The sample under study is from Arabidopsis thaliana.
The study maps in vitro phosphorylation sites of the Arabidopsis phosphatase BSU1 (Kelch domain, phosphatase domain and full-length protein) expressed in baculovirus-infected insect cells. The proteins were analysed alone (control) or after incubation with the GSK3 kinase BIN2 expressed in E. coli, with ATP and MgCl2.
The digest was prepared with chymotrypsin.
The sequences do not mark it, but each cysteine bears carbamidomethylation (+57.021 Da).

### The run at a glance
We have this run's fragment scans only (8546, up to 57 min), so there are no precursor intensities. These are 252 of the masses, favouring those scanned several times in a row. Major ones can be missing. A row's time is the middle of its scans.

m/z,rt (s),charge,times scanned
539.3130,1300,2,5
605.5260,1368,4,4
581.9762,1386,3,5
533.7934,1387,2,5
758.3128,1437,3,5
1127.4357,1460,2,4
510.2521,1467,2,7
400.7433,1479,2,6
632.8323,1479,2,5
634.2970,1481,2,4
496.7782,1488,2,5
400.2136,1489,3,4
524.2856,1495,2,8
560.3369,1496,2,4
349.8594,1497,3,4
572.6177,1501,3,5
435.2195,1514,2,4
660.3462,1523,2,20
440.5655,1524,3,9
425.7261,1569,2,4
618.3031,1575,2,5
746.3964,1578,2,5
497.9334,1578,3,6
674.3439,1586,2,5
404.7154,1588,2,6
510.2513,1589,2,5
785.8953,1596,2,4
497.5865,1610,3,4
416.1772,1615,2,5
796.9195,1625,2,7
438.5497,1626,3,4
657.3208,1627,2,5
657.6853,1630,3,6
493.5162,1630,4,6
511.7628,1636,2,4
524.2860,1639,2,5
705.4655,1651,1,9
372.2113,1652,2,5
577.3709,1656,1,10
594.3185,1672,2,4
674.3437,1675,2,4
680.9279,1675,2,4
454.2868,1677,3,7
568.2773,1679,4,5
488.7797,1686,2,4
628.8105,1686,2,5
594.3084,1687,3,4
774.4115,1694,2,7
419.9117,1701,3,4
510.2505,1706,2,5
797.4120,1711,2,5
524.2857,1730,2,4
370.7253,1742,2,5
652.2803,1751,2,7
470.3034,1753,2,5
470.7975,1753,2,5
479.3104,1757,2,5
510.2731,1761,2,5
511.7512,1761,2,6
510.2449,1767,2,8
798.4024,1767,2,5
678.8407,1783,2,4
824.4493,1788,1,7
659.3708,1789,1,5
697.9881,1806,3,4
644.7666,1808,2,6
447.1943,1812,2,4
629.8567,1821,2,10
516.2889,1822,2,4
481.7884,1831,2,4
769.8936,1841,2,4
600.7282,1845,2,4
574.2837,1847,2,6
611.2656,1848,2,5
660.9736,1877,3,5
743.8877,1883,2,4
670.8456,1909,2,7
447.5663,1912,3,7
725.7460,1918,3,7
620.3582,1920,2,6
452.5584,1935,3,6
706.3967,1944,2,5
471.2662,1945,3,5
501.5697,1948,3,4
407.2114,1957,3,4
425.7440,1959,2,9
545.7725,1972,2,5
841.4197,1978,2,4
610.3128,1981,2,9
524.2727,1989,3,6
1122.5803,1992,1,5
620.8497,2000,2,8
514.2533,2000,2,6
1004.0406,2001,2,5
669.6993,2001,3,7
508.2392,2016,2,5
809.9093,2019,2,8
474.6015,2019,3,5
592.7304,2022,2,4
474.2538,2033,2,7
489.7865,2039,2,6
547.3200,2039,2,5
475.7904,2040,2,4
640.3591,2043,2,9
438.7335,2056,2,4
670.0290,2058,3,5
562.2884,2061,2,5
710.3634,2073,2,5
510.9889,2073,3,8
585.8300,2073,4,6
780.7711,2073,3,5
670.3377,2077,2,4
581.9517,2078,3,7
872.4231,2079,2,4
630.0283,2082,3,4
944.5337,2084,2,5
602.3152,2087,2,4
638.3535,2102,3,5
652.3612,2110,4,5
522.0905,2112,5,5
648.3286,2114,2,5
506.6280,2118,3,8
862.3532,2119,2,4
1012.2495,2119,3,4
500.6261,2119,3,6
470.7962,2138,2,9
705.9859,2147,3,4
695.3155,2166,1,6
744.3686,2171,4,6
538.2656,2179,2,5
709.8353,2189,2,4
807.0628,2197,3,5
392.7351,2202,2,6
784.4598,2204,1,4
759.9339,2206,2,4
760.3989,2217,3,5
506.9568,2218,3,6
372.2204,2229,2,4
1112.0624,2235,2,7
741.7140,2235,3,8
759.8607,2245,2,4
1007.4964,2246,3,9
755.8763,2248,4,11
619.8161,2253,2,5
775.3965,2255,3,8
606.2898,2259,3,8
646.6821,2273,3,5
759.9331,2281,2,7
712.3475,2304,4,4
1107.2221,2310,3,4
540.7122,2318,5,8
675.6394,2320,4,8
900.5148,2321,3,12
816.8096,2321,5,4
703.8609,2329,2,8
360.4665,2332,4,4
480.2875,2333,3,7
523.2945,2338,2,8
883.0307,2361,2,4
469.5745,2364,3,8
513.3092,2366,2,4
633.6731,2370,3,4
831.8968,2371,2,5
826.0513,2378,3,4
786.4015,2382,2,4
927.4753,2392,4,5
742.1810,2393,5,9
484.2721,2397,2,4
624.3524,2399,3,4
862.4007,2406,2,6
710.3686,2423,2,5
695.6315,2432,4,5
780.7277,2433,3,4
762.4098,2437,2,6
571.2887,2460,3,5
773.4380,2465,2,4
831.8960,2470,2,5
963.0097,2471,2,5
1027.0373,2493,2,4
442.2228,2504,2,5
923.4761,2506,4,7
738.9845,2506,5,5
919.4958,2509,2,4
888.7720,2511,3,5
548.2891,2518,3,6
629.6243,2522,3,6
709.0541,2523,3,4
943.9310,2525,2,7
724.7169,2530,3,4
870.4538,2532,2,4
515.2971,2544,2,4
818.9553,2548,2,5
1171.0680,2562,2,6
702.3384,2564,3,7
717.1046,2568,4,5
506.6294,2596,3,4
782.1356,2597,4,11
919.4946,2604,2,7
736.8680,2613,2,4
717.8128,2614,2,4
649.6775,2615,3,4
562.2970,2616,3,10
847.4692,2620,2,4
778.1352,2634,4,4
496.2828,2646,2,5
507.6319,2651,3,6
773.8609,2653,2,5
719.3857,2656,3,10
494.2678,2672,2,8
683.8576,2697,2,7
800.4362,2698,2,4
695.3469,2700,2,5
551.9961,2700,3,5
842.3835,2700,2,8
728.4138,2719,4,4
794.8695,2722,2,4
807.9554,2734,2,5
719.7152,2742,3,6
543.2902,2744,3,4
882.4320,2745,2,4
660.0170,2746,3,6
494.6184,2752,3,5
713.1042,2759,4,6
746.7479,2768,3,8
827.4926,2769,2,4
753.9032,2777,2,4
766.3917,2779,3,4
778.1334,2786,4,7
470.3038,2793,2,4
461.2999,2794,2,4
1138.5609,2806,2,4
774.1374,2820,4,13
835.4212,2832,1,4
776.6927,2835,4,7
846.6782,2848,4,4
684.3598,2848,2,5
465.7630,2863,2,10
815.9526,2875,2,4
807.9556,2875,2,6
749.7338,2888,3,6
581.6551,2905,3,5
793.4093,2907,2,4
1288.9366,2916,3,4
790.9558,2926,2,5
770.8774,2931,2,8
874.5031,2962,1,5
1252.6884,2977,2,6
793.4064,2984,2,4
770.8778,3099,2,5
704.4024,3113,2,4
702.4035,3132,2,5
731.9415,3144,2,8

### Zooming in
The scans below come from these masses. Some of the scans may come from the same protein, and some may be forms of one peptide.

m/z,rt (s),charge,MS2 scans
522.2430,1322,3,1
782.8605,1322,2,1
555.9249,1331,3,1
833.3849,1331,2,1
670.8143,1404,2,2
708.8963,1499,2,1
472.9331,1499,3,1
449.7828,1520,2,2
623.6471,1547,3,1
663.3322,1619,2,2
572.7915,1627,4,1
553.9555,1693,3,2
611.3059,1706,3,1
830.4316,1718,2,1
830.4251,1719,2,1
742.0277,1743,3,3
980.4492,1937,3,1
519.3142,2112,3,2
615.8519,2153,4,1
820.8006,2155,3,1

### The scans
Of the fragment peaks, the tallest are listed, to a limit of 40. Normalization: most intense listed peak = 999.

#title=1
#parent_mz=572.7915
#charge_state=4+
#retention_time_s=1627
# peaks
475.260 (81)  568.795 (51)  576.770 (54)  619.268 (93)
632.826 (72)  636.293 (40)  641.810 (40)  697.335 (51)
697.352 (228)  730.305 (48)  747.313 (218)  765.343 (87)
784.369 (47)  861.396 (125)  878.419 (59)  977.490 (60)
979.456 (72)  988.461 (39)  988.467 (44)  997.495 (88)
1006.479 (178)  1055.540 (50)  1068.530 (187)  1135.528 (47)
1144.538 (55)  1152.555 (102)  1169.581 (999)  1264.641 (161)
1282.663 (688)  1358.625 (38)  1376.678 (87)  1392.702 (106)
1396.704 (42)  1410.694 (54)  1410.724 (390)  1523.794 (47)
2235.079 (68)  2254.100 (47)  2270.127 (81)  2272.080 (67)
Ion assignments: 475.260 -> y4, 784.369 -> y7, 997.495 -> y9, 1068.530 -> y10, 1169.581 -> y11, 1282.663 -> y12, 1410.724 -> y13, 1523.794 -> y14, 636.293 -> b5, 765.343 -> b6, 878.419 -> b7, 1006.479 -> b8, 1152.555 -> y11-NH3, 576.770 -> y11-NH3 2+, 1264.641 -> y12-H2O, 632.826 -> y12-H2O 2+, 1392.702 -> y13-H2O, 697.352 -> y13-NH3 2+, 619.268 -> b5-NH3, 861.396 -> b7-NH3, 988.467 -> b8-H2O
Best match: QSKYEELQITAGRHGDSVRN (good)
Protein: Keratin, type II cytoskeletal 1 (KRT1, P04264, Homo sapiens) (or a close relative), a common contaminant

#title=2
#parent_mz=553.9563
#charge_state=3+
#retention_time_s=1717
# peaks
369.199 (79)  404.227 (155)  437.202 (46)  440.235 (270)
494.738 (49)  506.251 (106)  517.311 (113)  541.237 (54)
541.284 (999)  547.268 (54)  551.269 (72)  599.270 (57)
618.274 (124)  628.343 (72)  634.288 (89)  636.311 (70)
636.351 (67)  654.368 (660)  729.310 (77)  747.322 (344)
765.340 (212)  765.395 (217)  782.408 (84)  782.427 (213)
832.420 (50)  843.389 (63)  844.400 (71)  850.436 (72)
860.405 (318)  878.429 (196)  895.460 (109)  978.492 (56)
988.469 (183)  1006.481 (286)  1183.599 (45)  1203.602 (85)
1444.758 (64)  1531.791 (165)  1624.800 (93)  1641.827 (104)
Relative to scan 1, the neutral mass is about 628.29 Da lighter. Shared peaks include scan 1's b6, b7 and b8. Moved by the same mass: that scan's y9 to 369.199 (y3 here), y10 to 440.235 (y4 here), y11 to 541.284 (y5 here), y12 to 654.368 (y6 here), y13 to 782.427 (y7 here).
Ion assignments: 369.199 -> y3, 440.235 -> y4, 541.284 -> y5, 654.368 -> y6, 782.427 -> y7, 1444.758 -> y12, 1531.791 -> y13, 765.340 -> b6, 878.429 -> b7, 1006.481 -> b8, 636.351 -> y6-H2O, 765.395 -> y7-NH3, 747.322 -> b6-H2O, 860.405 -> b7-H2O, 988.469 -> b8-H2O, 494.738 -> b8-H2O 2+, 1203.602 -> b10-NH3, 850.436 -> a7, 978.492 -> a8
Best match: QSKYEELQITAGRH (firm)
Protein: Keratin, type II cytoskeletal 1 (KRT1, P04264, Homo sapiens) (or a close relative), a common contaminant

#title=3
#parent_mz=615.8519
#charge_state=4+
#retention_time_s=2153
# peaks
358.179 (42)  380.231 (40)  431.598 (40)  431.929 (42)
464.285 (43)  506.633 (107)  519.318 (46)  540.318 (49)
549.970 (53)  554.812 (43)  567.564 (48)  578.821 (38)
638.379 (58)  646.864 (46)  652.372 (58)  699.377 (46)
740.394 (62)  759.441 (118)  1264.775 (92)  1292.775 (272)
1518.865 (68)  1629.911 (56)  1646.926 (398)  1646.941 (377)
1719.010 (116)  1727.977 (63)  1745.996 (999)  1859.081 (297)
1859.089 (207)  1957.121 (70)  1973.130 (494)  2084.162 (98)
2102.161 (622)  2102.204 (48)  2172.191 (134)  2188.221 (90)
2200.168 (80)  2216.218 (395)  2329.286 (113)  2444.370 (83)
Ion assignments: 519.318 -> b4, 1292.775 -> b11, 431.598 -> b11 3+, 759.441 -> b13 2+, 506.633 -> b13 3+, 1646.926 -> b14, 1745.996 -> b15, 1859.081 -> b16, 1973.130 -> b17, 2102.161 -> b18, 2216.218 -> b19, 2329.286 -> b20, 638.379 -> b11-NH3 2+, 1629.911 -> b14-NH3, 1727.977 -> b15-H2O, 2084.162 -> b18-H2O, 1264.775 -> a11, 2188.221 -> a19, 431.929 -> b11 3+ M+1
Best match: RPKHPIKHQGLPQEVLNENLL (firm)
Protein: Alpha-S1-casein (CSN1S1, P02662, Bos taurus), a common contaminant

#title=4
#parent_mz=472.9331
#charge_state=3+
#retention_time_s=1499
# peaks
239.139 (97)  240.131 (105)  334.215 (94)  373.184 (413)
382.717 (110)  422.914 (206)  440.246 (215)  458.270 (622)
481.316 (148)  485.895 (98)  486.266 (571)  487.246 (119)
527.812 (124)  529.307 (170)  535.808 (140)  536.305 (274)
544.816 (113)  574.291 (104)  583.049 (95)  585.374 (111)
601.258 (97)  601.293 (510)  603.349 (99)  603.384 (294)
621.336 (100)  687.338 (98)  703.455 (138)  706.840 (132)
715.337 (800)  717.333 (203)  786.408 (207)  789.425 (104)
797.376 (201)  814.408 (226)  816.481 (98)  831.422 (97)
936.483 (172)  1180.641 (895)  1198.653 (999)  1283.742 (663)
Ion assignments: 603.384 -> y5, 373.184 -> b3, 486.266 -> b4, 601.293 -> b5, 715.337 -> b6, 814.408 -> b7, 1198.653 -> b10, 585.374 -> y5-H2O, 797.376 -> b7-NH3, 1180.641 -> b10-H2O, 458.270 -> a4, 687.338 -> a6, 786.408 -> a7
Best match: RSEIDNVKKQIS (firm)
Protein: Keratin, type II cytoskeletal 1 (KRT1, P04264, Homo sapiens) (or a close relative), a common contaminant

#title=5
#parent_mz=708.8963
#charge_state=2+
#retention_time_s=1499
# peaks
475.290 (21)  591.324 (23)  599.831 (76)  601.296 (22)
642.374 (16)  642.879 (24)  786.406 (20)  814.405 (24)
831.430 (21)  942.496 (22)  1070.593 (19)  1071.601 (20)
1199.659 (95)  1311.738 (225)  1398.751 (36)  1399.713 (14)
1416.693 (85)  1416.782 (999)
Ion assignments: 475.290 -> y4, 601.296 -> b5, 814.405 -> b7, 942.496 -> b8, 1070.593 -> b9, 599.831 -> b10 2+, 1311.738 -> b11, 591.324 -> b10-NH3 2+, 786.406 -> a7, 1416.782 -> precursor, 1071.601 -> b9 M+1
Best match: RSEIDNVKKQIS (firm)
Protein: Keratin, type II cytoskeletal 1 (KRT1, P04264, Homo sapiens) (or a close relative), a common contaminant

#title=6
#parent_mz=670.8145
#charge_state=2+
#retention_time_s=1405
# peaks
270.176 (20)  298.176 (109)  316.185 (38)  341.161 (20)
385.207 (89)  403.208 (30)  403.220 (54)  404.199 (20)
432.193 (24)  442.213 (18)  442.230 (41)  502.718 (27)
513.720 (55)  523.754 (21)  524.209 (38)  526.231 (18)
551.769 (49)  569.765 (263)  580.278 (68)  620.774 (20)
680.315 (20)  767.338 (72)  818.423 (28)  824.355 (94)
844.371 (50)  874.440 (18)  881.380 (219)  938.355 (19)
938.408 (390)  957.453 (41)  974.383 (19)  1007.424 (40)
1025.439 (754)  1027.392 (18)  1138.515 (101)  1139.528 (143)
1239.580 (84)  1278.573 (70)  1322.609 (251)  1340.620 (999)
Ion assignments: 524.209 -> y7, 680.315 -> y8, 767.338 -> y9, 824.355 -> y10, 881.380 -> y11, 938.408 -> y12, 1025.439 -> y13, 1138.515 -> y14, 569.765 -> y14 2+, 1239.580 -> y15, 316.185 -> b3, 403.220 -> b4, 874.440 -> b10, 551.769 -> b14 2+, 580.278 -> b15 2+, 432.193 -> y11-H2O 2+, 1007.424 -> y13-H2O, 298.176 -> b3-H2O, 385.207 -> b4-H2O, 442.230 -> b5-H2O, 1340.620 -> precursor
Best match: TTISGGGSRGGGGGGY (firm)
Protein: Keratin, type II cytoskeletal 1 (KRT1, P04264, Homo sapiens) (or a close relative), a common contaminant

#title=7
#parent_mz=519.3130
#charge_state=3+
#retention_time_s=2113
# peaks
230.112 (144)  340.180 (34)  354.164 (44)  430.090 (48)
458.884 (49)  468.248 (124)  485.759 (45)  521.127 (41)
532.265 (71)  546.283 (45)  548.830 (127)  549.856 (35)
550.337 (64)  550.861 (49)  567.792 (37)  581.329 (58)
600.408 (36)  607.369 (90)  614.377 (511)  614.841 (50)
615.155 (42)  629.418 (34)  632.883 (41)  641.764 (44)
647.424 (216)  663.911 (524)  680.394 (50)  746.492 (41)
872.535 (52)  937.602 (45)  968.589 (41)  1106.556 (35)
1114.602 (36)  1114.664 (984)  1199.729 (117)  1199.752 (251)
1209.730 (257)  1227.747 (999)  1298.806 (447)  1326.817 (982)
Ion assignments: 230.112 -> y2, 647.424 -> b5, 872.535 -> b7, 1114.664 -> b9, 1227.747 -> b10, 614.377 -> b10 2+, 1326.817 -> b11, 663.911 -> b11 2+, 629.418 -> b5-H2O, 968.589 -> b8-NH3, 548.830 -> b9-H2O 2+, 1209.730 -> b10-H2O, 1199.752 -> a10, 468.248 -> int PQLE, 581.329 -> int PQLEI, 680.394 -> int PQLEIV
Best match: KKYKVPQLEIVPN (good)
Protein: Alpha-S1-casein (CSN1S1, P02662, Bos taurus), a common contaminant

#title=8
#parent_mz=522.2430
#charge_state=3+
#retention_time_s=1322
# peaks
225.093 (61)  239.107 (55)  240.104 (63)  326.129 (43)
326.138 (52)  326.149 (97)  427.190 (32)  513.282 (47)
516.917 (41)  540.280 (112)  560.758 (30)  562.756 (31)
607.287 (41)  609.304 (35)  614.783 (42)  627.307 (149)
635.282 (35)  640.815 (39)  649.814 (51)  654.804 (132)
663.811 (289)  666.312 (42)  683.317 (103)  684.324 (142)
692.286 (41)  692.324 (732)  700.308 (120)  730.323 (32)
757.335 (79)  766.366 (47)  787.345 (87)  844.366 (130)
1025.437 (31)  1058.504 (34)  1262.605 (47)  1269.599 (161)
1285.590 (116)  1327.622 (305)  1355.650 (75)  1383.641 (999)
Compared with scan 6, the neutral mass is about 224.09 Da heavier. The peaks in common include scan 6's y13. Moved by the same mass, divided by the ion's charge: that scan's b3 to 540.280 (b5 here), b4 to 627.307 (b6 here), b14 2+ to 663.811 (b16 2+ here), b15 2+ to 692.324 (b17 2+ here).
Ion assignments: 239.107 -> y2, 1025.437 -> y13, 326.149 -> b3, 427.190 -> b4, 540.280 -> b5, 627.307 -> b6, 684.324 -> b7, 1269.599 -> b15, 663.811 -> b16 2+, 1383.641 -> b17, 692.324 -> b17 2+, 560.758 -> y14-H2O 2+, 730.323 -> y17-H2O 2+, 609.304 -> b6-H2O, 666.312 -> b7-H2O, 654.804 -> b16-H2O 2+, 683.317 -> b17-H2O 2+, 1355.650 -> a17
Best match: SHTTISGGGSRGGGGGGY (good)
Protein: Keratin, type II cytoskeletal 1 (KRT1, P04264, Homo sapiens) (or a close relative), a common contaminant

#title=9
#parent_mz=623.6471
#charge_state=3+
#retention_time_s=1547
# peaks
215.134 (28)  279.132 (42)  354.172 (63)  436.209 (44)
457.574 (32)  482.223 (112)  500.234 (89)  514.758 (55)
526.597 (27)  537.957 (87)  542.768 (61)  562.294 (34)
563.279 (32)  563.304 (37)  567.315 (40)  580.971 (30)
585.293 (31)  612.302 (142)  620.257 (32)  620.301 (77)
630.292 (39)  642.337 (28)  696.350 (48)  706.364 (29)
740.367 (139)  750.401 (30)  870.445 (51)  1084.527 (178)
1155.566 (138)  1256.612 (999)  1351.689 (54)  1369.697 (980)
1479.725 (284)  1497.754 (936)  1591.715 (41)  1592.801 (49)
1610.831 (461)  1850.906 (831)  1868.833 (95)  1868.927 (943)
Ion assignments: 562.294 -> y5, 436.209 -> y8 2+, 1084.527 -> y10, 542.768 -> y10 2+, 1155.566 -> y11, 1256.612 -> y12, 1369.697 -> y13, 1497.754 -> y14, 1610.831 -> y15, 870.445 -> y16 2+, 500.234 -> b4, 620.301 -> y12-NH3 2+, 1351.689 -> y13-H2O, 482.223 -> b4-H2O, 1868.927 -> precursor
Best match: EELQITAGRHGDSVRNS (firm)
Protein: Keratin, type II cytoskeletal 1 (KRT1, P04264, Homo sapiens) (or a close relative), a common contaminant

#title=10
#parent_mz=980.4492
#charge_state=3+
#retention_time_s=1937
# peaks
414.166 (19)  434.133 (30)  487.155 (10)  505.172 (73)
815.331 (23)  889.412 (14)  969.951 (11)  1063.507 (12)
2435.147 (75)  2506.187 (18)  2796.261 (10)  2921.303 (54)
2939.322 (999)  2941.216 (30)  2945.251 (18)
Ion assignments: 969.951 -> y22 2+, 2435.147 -> y27, 2506.187 -> y28, 889.412 -> y29 3+, 434.133 -> b4, 505.172 -> b5, 815.331 -> b8, 487.155 -> b5-H2O, 2939.322 -> precursor
Best match: SGECAPNVSVSVSTSHTTISGGGSRGGGGGGY (tentative)
Protein: Keratin, type II cytoskeletal 1 (KRT1, P04264, Homo sapiens) (or a close relative), a common contaminant, if the peptide is right

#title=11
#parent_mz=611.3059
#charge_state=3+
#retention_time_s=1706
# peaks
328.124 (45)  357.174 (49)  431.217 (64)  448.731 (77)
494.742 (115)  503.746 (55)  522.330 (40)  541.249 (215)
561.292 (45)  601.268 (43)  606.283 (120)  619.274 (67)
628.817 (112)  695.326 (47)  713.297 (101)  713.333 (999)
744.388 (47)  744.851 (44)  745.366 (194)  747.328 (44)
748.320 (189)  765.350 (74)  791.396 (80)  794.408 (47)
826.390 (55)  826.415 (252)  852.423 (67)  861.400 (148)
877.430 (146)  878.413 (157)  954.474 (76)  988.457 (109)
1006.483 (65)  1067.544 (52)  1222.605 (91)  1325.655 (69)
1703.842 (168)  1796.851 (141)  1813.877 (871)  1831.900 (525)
Relative to scan 2, this peptide measures about 172.05 Da heavier. The peaks in common include scan 2's b6, b7 and b8. Moved by the same mass: that scan's y3 to 541.249 (y5 here), y5 to 713.333 (y7 here), y6 to 826.415 (y8 here), y7 to 954.474 (y9 here), y13 to 1703.842 (y15 here).
Ion assignments: 328.124 -> y3, 541.249 -> y5, 713.333 -> y7, 357.174 -> y7 2+, 826.415 -> y8, 954.474 -> y9, 1067.544 -> y10, 1325.655 -> y12, 744.851 -> y13 2+, 1703.842 -> y15, 852.423 -> y15 2+, 765.350 -> b6, 878.413 -> b7, 1006.483 -> b8, 503.746 -> b8 2+, 695.326 -> y7-H2O, 619.274 -> b5-NH3, 747.328 -> b6-H2O, 748.320 -> b6-NH3, 861.400 -> b7-NH3, 988.457 -> b8-H2O, 494.742 -> b8-H2O 2+, 744.388 -> b13-NH3 2+, 1831.900 -> precursor
Best match: QSKYEELQITAGRHGD (firm)
Protein: Keratin, type II cytoskeletal 1 (KRT1, P04264, Homo sapiens) (or a close relative), a common contaminant

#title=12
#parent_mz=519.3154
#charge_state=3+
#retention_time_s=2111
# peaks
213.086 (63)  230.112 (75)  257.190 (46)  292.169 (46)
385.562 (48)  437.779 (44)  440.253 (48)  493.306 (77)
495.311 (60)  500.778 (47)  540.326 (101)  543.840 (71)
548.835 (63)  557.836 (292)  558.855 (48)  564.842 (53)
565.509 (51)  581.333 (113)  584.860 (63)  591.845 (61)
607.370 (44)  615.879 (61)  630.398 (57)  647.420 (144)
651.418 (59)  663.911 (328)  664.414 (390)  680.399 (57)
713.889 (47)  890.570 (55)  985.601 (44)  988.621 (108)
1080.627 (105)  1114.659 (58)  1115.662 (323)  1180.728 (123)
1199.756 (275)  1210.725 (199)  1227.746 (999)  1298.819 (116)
The same precursor as scan 7 and at about the same time. Shared peaks include scan 7's b5, b9, b10, b11 2+ and y2.
Ion assignments: 230.112 -> y2, 647.420 -> b5, 985.601 -> b8, 493.306 -> b8 2+, 1114.659 -> b9, 557.836 -> b9 2+, 1227.746 -> b10, 663.911 -> b11 2+, 213.086 -> y2-NH3, 630.398 -> b5-NH3, 548.835 -> b9-H2O 2+, 1210.725 -> b10-NH3, 680.399 -> int PQLEIV, 664.414 -> b11 2+ M+1
Best match: KKYKVPQLEIVPN (good)
Protein: Alpha-S1-casein (CSN1S1, P02662, Bos taurus), a common contaminant

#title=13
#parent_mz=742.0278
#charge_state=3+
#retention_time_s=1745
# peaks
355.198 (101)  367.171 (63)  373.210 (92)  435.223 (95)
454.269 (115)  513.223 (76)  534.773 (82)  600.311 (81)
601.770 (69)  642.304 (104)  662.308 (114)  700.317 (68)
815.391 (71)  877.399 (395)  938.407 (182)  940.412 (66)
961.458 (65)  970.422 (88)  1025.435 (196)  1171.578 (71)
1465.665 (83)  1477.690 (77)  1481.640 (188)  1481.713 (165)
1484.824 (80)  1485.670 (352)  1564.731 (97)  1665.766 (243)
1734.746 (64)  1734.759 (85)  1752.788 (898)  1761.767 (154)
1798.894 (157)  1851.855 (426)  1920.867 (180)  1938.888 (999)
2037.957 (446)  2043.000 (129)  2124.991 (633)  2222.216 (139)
Ion assignments: 938.407 -> y12, 1025.435 -> y13, 513.223 -> y13 2+, 1477.690 -> y17, 1564.731 -> y18, 1665.766 -> y19, 1752.788 -> y20, 1851.855 -> y21, 1938.888 -> y22, 2037.957 -> y23, 2124.991 -> y24, 373.210 -> b4, 600.311 -> b12 2+, 2043.000 -> b24, 662.308 -> y16-NH3 2+, 1734.759 -> y20-H2O, 1920.867 -> y22-H2O, 355.198 -> b4-H2O, 454.269 -> b5-H2O, 534.773 -> b11-H2O 2+
Best match: VSVSVSTSHTTISGGGSRGGGGGGY (good)
Protein: Keratin, type II cytoskeletal 1 (KRT1, P04264, Homo sapiens) (or a close relative), a common contaminant

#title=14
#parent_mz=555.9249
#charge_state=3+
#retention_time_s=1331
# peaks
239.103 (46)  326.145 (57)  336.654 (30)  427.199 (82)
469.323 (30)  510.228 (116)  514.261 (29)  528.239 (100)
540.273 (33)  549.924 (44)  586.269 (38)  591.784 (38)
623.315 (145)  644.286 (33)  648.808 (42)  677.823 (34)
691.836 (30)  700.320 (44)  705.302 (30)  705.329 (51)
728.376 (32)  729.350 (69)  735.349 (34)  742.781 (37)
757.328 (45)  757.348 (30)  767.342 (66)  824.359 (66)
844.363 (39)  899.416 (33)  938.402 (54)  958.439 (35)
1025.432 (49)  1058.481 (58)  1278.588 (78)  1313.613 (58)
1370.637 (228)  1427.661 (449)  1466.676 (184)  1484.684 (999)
Compared with scan 8, this peptide measures about 101.05 Da heavier. The peaks in common include that scan's y2 and y13. Moved by the same mass: scan 8's b3 to 427.199 (b4 here), b4 to 528.239 (b5 here), b15 to 1370.637 (b16 here), b17 to 1484.684 (b18 here).
Ion assignments: 239.103 -> y2, 767.342 -> y9, 824.359 -> y10, 938.402 -> y12, 1025.432 -> y13, 326.145 -> b3, 427.199 -> b4, 528.239 -> b5, 899.416 -> b10, 1313.613 -> b15, 1370.637 -> b16, 1427.661 -> b17, 1484.684 -> b18, 510.228 -> b5-H2O, 623.315 -> b6-H2O, 591.784 -> b13-NH3 2+, 648.808 -> b15-NH3 2+, 705.329 -> b17-H2O 2+, 1466.676 -> b18-H2O, 549.924 -> precursor-H2O 3+
Best match: TSHTTISGGGSRGGGGGGY (firm)
Protein: Keratin, type II cytoskeletal 1 (KRT1, P04264, Homo sapiens) (or a close relative), a common contaminant

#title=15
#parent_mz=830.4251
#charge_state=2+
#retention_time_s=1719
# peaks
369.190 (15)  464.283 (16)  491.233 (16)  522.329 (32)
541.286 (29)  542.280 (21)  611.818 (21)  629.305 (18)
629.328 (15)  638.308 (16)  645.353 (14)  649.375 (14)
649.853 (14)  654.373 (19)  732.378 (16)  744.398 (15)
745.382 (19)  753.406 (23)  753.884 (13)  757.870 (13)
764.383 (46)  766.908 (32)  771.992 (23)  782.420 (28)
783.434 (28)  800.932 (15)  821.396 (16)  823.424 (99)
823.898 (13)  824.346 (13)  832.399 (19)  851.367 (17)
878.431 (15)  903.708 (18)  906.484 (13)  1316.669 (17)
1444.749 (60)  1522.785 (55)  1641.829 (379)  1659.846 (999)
The same neutral mass as scan 2, in a different charge state and at about the same time. The peaks in common include that scan's b7, y5, y6, y7 and y12.
Ion assignments: 541.286 -> y5, 654.373 -> y6, 782.420 -> y7, 1316.669 -> y11, 1444.749 -> y12, 878.431 -> b7, 1659.846 -> precursor
Best match: QSKYEELQITAGRH (fair)
Protein: Keratin, type II cytoskeletal 1 (KRT1, P04264, Homo sapiens) (or a close relative), a common contaminant, if the peptide is right

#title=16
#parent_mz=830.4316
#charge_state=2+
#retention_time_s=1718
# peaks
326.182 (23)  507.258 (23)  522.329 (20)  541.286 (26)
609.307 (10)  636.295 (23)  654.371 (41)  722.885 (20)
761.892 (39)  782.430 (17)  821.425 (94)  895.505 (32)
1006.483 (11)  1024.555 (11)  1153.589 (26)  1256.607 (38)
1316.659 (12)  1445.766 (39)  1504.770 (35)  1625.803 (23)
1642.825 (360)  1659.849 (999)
The same neutral mass as scan 2, in a different charge state and at about the same time. Shared peaks include that scan's b8, y5, y6 and y7.
Ion assignments: 541.286 -> y5, 654.371 -> y6, 782.430 -> y7, 895.505 -> y8, 1024.555 -> y9, 1153.589 -> y10, 1316.659 -> y11, 722.885 -> y12 2+, 507.258 -> b4, 636.295 -> b5, 1006.483 -> b8, 1504.770 -> b13, 326.182 -> b3-H2O, 821.425 -> precursor-H2O 2+, 1659.849 -> precursor
Best match: QSKYEELQITAGRH (firm)
Protein: Keratin, type II cytoskeletal 1 (KRT1, P04264, Homo sapiens) (or a close relative), a common contaminant

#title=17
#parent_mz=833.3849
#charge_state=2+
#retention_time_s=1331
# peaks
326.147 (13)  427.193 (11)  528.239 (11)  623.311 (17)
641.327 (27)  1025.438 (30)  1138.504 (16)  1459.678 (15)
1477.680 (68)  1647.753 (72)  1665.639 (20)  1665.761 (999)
The same neutral mass as scan 14, at another charge and at about the same time. The peaks in common include that scan's b3, b4, b5 and y13.
Ion assignments: 1025.438 -> y13, 1138.504 -> y14, 1477.680 -> y17, 326.147 -> b3, 427.193 -> b4, 528.239 -> b5, 641.327 -> b6, 1459.678 -> y17-H2O, 623.311 -> b6-H2O, 1665.761 -> precursor
Best match: TSHTTISGGGSRGGGGGGY (good)
Protein: Keratin, type II cytoskeletal 1 (KRT1, P04264, Homo sapiens) (or a close relative), a common contaminant

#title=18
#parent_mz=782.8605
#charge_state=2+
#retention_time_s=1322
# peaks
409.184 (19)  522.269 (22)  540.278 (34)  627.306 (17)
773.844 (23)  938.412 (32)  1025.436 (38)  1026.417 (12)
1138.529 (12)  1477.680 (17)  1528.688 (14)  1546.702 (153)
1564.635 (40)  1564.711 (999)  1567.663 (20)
The same neutral mass as scan 8, at another charge and at about the same time. The peaks in common include scan 8's b5, b6 and y13.
Ion assignments: 938.412 -> y12, 1025.436 -> y13, 1138.529 -> y14, 1477.680 -> y17, 540.278 -> b5, 627.306 -> b6, 409.184 -> b4-H2O, 522.269 -> b5-H2O, 773.844 -> precursor-H2O 2+, 1564.711 -> precursor
Best match: SHTTISGGGSRGGGGGGY (tentative)
Protein: Keratin, type II cytoskeletal 1 (KRT1, P04264, Homo sapiens) (or a close relative), a common contaminant, if the peptide is right

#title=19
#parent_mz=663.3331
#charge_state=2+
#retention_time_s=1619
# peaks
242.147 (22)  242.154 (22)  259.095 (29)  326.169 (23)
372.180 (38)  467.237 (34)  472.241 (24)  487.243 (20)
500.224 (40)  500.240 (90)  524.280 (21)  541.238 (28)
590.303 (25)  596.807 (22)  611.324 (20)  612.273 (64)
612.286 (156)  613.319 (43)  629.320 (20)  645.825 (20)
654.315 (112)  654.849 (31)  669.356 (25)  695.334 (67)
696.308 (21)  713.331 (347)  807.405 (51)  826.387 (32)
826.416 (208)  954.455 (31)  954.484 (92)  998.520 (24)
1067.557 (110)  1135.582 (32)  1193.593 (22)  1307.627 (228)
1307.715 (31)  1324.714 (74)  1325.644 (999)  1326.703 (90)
Against scan 11, the neutral mass is about 506.24 Da lighter. The peaks in common include scan 11's y5, y7, y8, y9 and y10. Moved by the same mass: that scan's b8 to 500.240 (b4 here).
Ion assignments: 541.238 -> y5, 612.286 -> y6, 713.331 -> y7, 826.416 -> y8, 954.484 -> y9, 1067.557 -> y10, 259.095 -> b2, 372.180 -> b3, 500.240 -> b4, 613.319 -> b5, 998.520 -> b9, 1135.582 -> b10, 596.807 -> b11 2+, 695.334 -> y7-H2O, 696.308 -> y7-NH3, 472.241 -> a4, 654.315 -> precursor-H2O 2+, 1325.644 -> precursor
Best match: EELQITAGRHGD (good)
Protein: Keratin, type II cytoskeletal 1 (KRT1, P04264, Homo sapiens) (or a close relative), a common contaminant

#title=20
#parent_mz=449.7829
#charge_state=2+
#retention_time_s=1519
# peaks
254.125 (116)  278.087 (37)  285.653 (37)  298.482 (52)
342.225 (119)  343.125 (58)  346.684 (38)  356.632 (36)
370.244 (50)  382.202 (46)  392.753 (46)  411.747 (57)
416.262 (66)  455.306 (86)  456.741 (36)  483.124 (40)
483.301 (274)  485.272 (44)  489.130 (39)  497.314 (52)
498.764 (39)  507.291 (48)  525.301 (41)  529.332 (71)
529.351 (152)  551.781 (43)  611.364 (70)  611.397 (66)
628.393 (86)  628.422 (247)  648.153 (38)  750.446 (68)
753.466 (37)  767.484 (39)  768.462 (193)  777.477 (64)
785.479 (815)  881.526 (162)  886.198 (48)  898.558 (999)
Ion assignments: 416.262 -> y3, 529.351 -> y4, 628.422 -> y5, 483.301 -> b4, 611.364 -> b5, 611.397 -> y5-NH3, 767.484 -> y6-NH3, 254.125 -> b2-NH3, 750.446 -> b6-NH3, 342.225 -> a3, 898.558 -> precursor
Best match: NRVIQRL (firm)
Protein: Keratin, type II cytoskeletal 1 (KRT1, P04264, Homo sapiens) (or a close relative), a common contaminant

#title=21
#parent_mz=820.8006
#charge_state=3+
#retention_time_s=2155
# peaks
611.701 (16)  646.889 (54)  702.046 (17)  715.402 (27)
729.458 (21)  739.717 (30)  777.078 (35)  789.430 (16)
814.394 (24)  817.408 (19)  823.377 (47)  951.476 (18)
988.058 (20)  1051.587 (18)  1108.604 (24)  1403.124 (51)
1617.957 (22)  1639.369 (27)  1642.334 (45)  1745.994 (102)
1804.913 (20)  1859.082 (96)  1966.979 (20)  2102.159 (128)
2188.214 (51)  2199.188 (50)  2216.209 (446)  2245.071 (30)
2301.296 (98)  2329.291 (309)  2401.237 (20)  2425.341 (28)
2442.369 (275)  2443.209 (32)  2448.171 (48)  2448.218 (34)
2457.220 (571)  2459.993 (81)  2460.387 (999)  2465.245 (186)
Same neutral mass as scan 3, at another charge and at about the same time. Recurring here: scan 3's b15, b16, b18, b19 and b20.
Ion assignments: 715.402 -> y6, 729.458 -> b6, 646.889 -> b11 2+, 1745.994 -> b15, 1859.082 -> b16, 2102.159 -> b18, 1051.587 -> b18 2+, 2216.209 -> b19, 1108.604 -> b19 2+, 2329.291 -> b20, 2199.188 -> b19-NH3, 2188.214 -> a19, 2301.296 -> a20, 2460.387 -> precursor
Best match: RPKHPIKHQGLPQEVLNENLL (good)
Protein: Alpha-S1-casein (CSN1S1, P02662, Bos taurus), a common contaminant

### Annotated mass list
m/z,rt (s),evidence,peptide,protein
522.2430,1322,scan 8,SHTTISGGGSRGGGGGGY,"KRT1 of Homo sapiens (or a close relative), a contaminant"
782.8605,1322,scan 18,SHTTISGGGSRGGGGGGY (uncertain),"KRT1 of Homo sapiens (or a close relative), a contaminant, if the peptide is right"
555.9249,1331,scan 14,TSHTTISGGGSRGGGGGGY,"KRT1 of Homo sapiens (or a close relative), a contaminant"
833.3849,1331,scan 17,TSHTTISGGGSRGGGGGGY,"KRT1 of Homo sapiens (or a close relative), a contaminant"
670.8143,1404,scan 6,TTISGGGSRGGGGGGY,"KRT1 of Homo sapiens (or a close relative), a contaminant"
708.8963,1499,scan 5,RSEIDNVKKQIS,"KRT1 of Homo sapiens (or a close relative), a contaminant"
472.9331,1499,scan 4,RSEIDNVKKQIS,"KRT1 of Homo sapiens (or a close relative), a contaminant"
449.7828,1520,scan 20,NRVIQRL,"KRT1 of Homo sapiens (or a close relative), a contaminant"
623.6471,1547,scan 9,EELQITAGRHGDSVRNS,"KRT1 of Homo sapiens (or a close relative), a contaminant"
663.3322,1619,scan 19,EELQITAGRHGD,"KRT1 of Homo sapiens (or a close relative), a contaminant"
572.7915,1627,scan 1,QSKYEELQITAGRHGDSVRN,"KRT1 of Homo sapiens (or a close relative), a contaminant"
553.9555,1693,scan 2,QSKYEELQITAGRH,"KRT1 of Homo sapiens (or a close relative), a contaminant"
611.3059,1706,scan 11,QSKYEELQITAGRHGD,"KRT1 of Homo sapiens (or a close relative), a contaminant"
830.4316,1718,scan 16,QSKYEELQITAGRH,"KRT1 of Homo sapiens (or a close relative), a contaminant"
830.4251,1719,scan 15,QSKYEELQITAGRH (uncertain),"KRT1 of Homo sapiens (or a close relative), a contaminant, if the peptide is right"
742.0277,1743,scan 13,VSVSVSTSHTTISGGGSRGGGGGGY,"KRT1 of Homo sapiens (or a close relative), a contaminant"
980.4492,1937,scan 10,SGECAPNVSVSVSTSHTTISGGGSRGGGGGGY (uncertain),"KRT1 of Homo sapiens (or a close relative), a contaminant, if the peptide is right"
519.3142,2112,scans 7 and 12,KKYKVPQLEIVPN,"CSN1S1 of Bos taurus, a contaminant"
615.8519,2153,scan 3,RPKHPIKHQGLPQEVLNENLL,"CSN1S1 of Bos taurus, a contaminant"
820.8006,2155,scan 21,RPKHPIKHQGLPQEVLNENLL,"CSN1S1 of Bos taurus, a contaminant"

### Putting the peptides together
- Scans 1, 2, 4, 5, 6, 8, 9, 11, 13, 14, 16, 17, 19 and 20: 11 peptides of Keratin, type II cytoskeletal 1 (KRT1, P04264, Homo sapiens), a common contaminant. These scans cover residues 374-394, 402-420 and 501-525 of its 644 residues. Scans 10, 15 and 18 may belong here too.
- Scans 3, 7, 12 and 21: 2 peptides of Alpha-S1-casein (CSN1S1, P02662, Bos taurus), a common contaminant. These scans cover residues 16-36 and 117-129 of its 214 residues.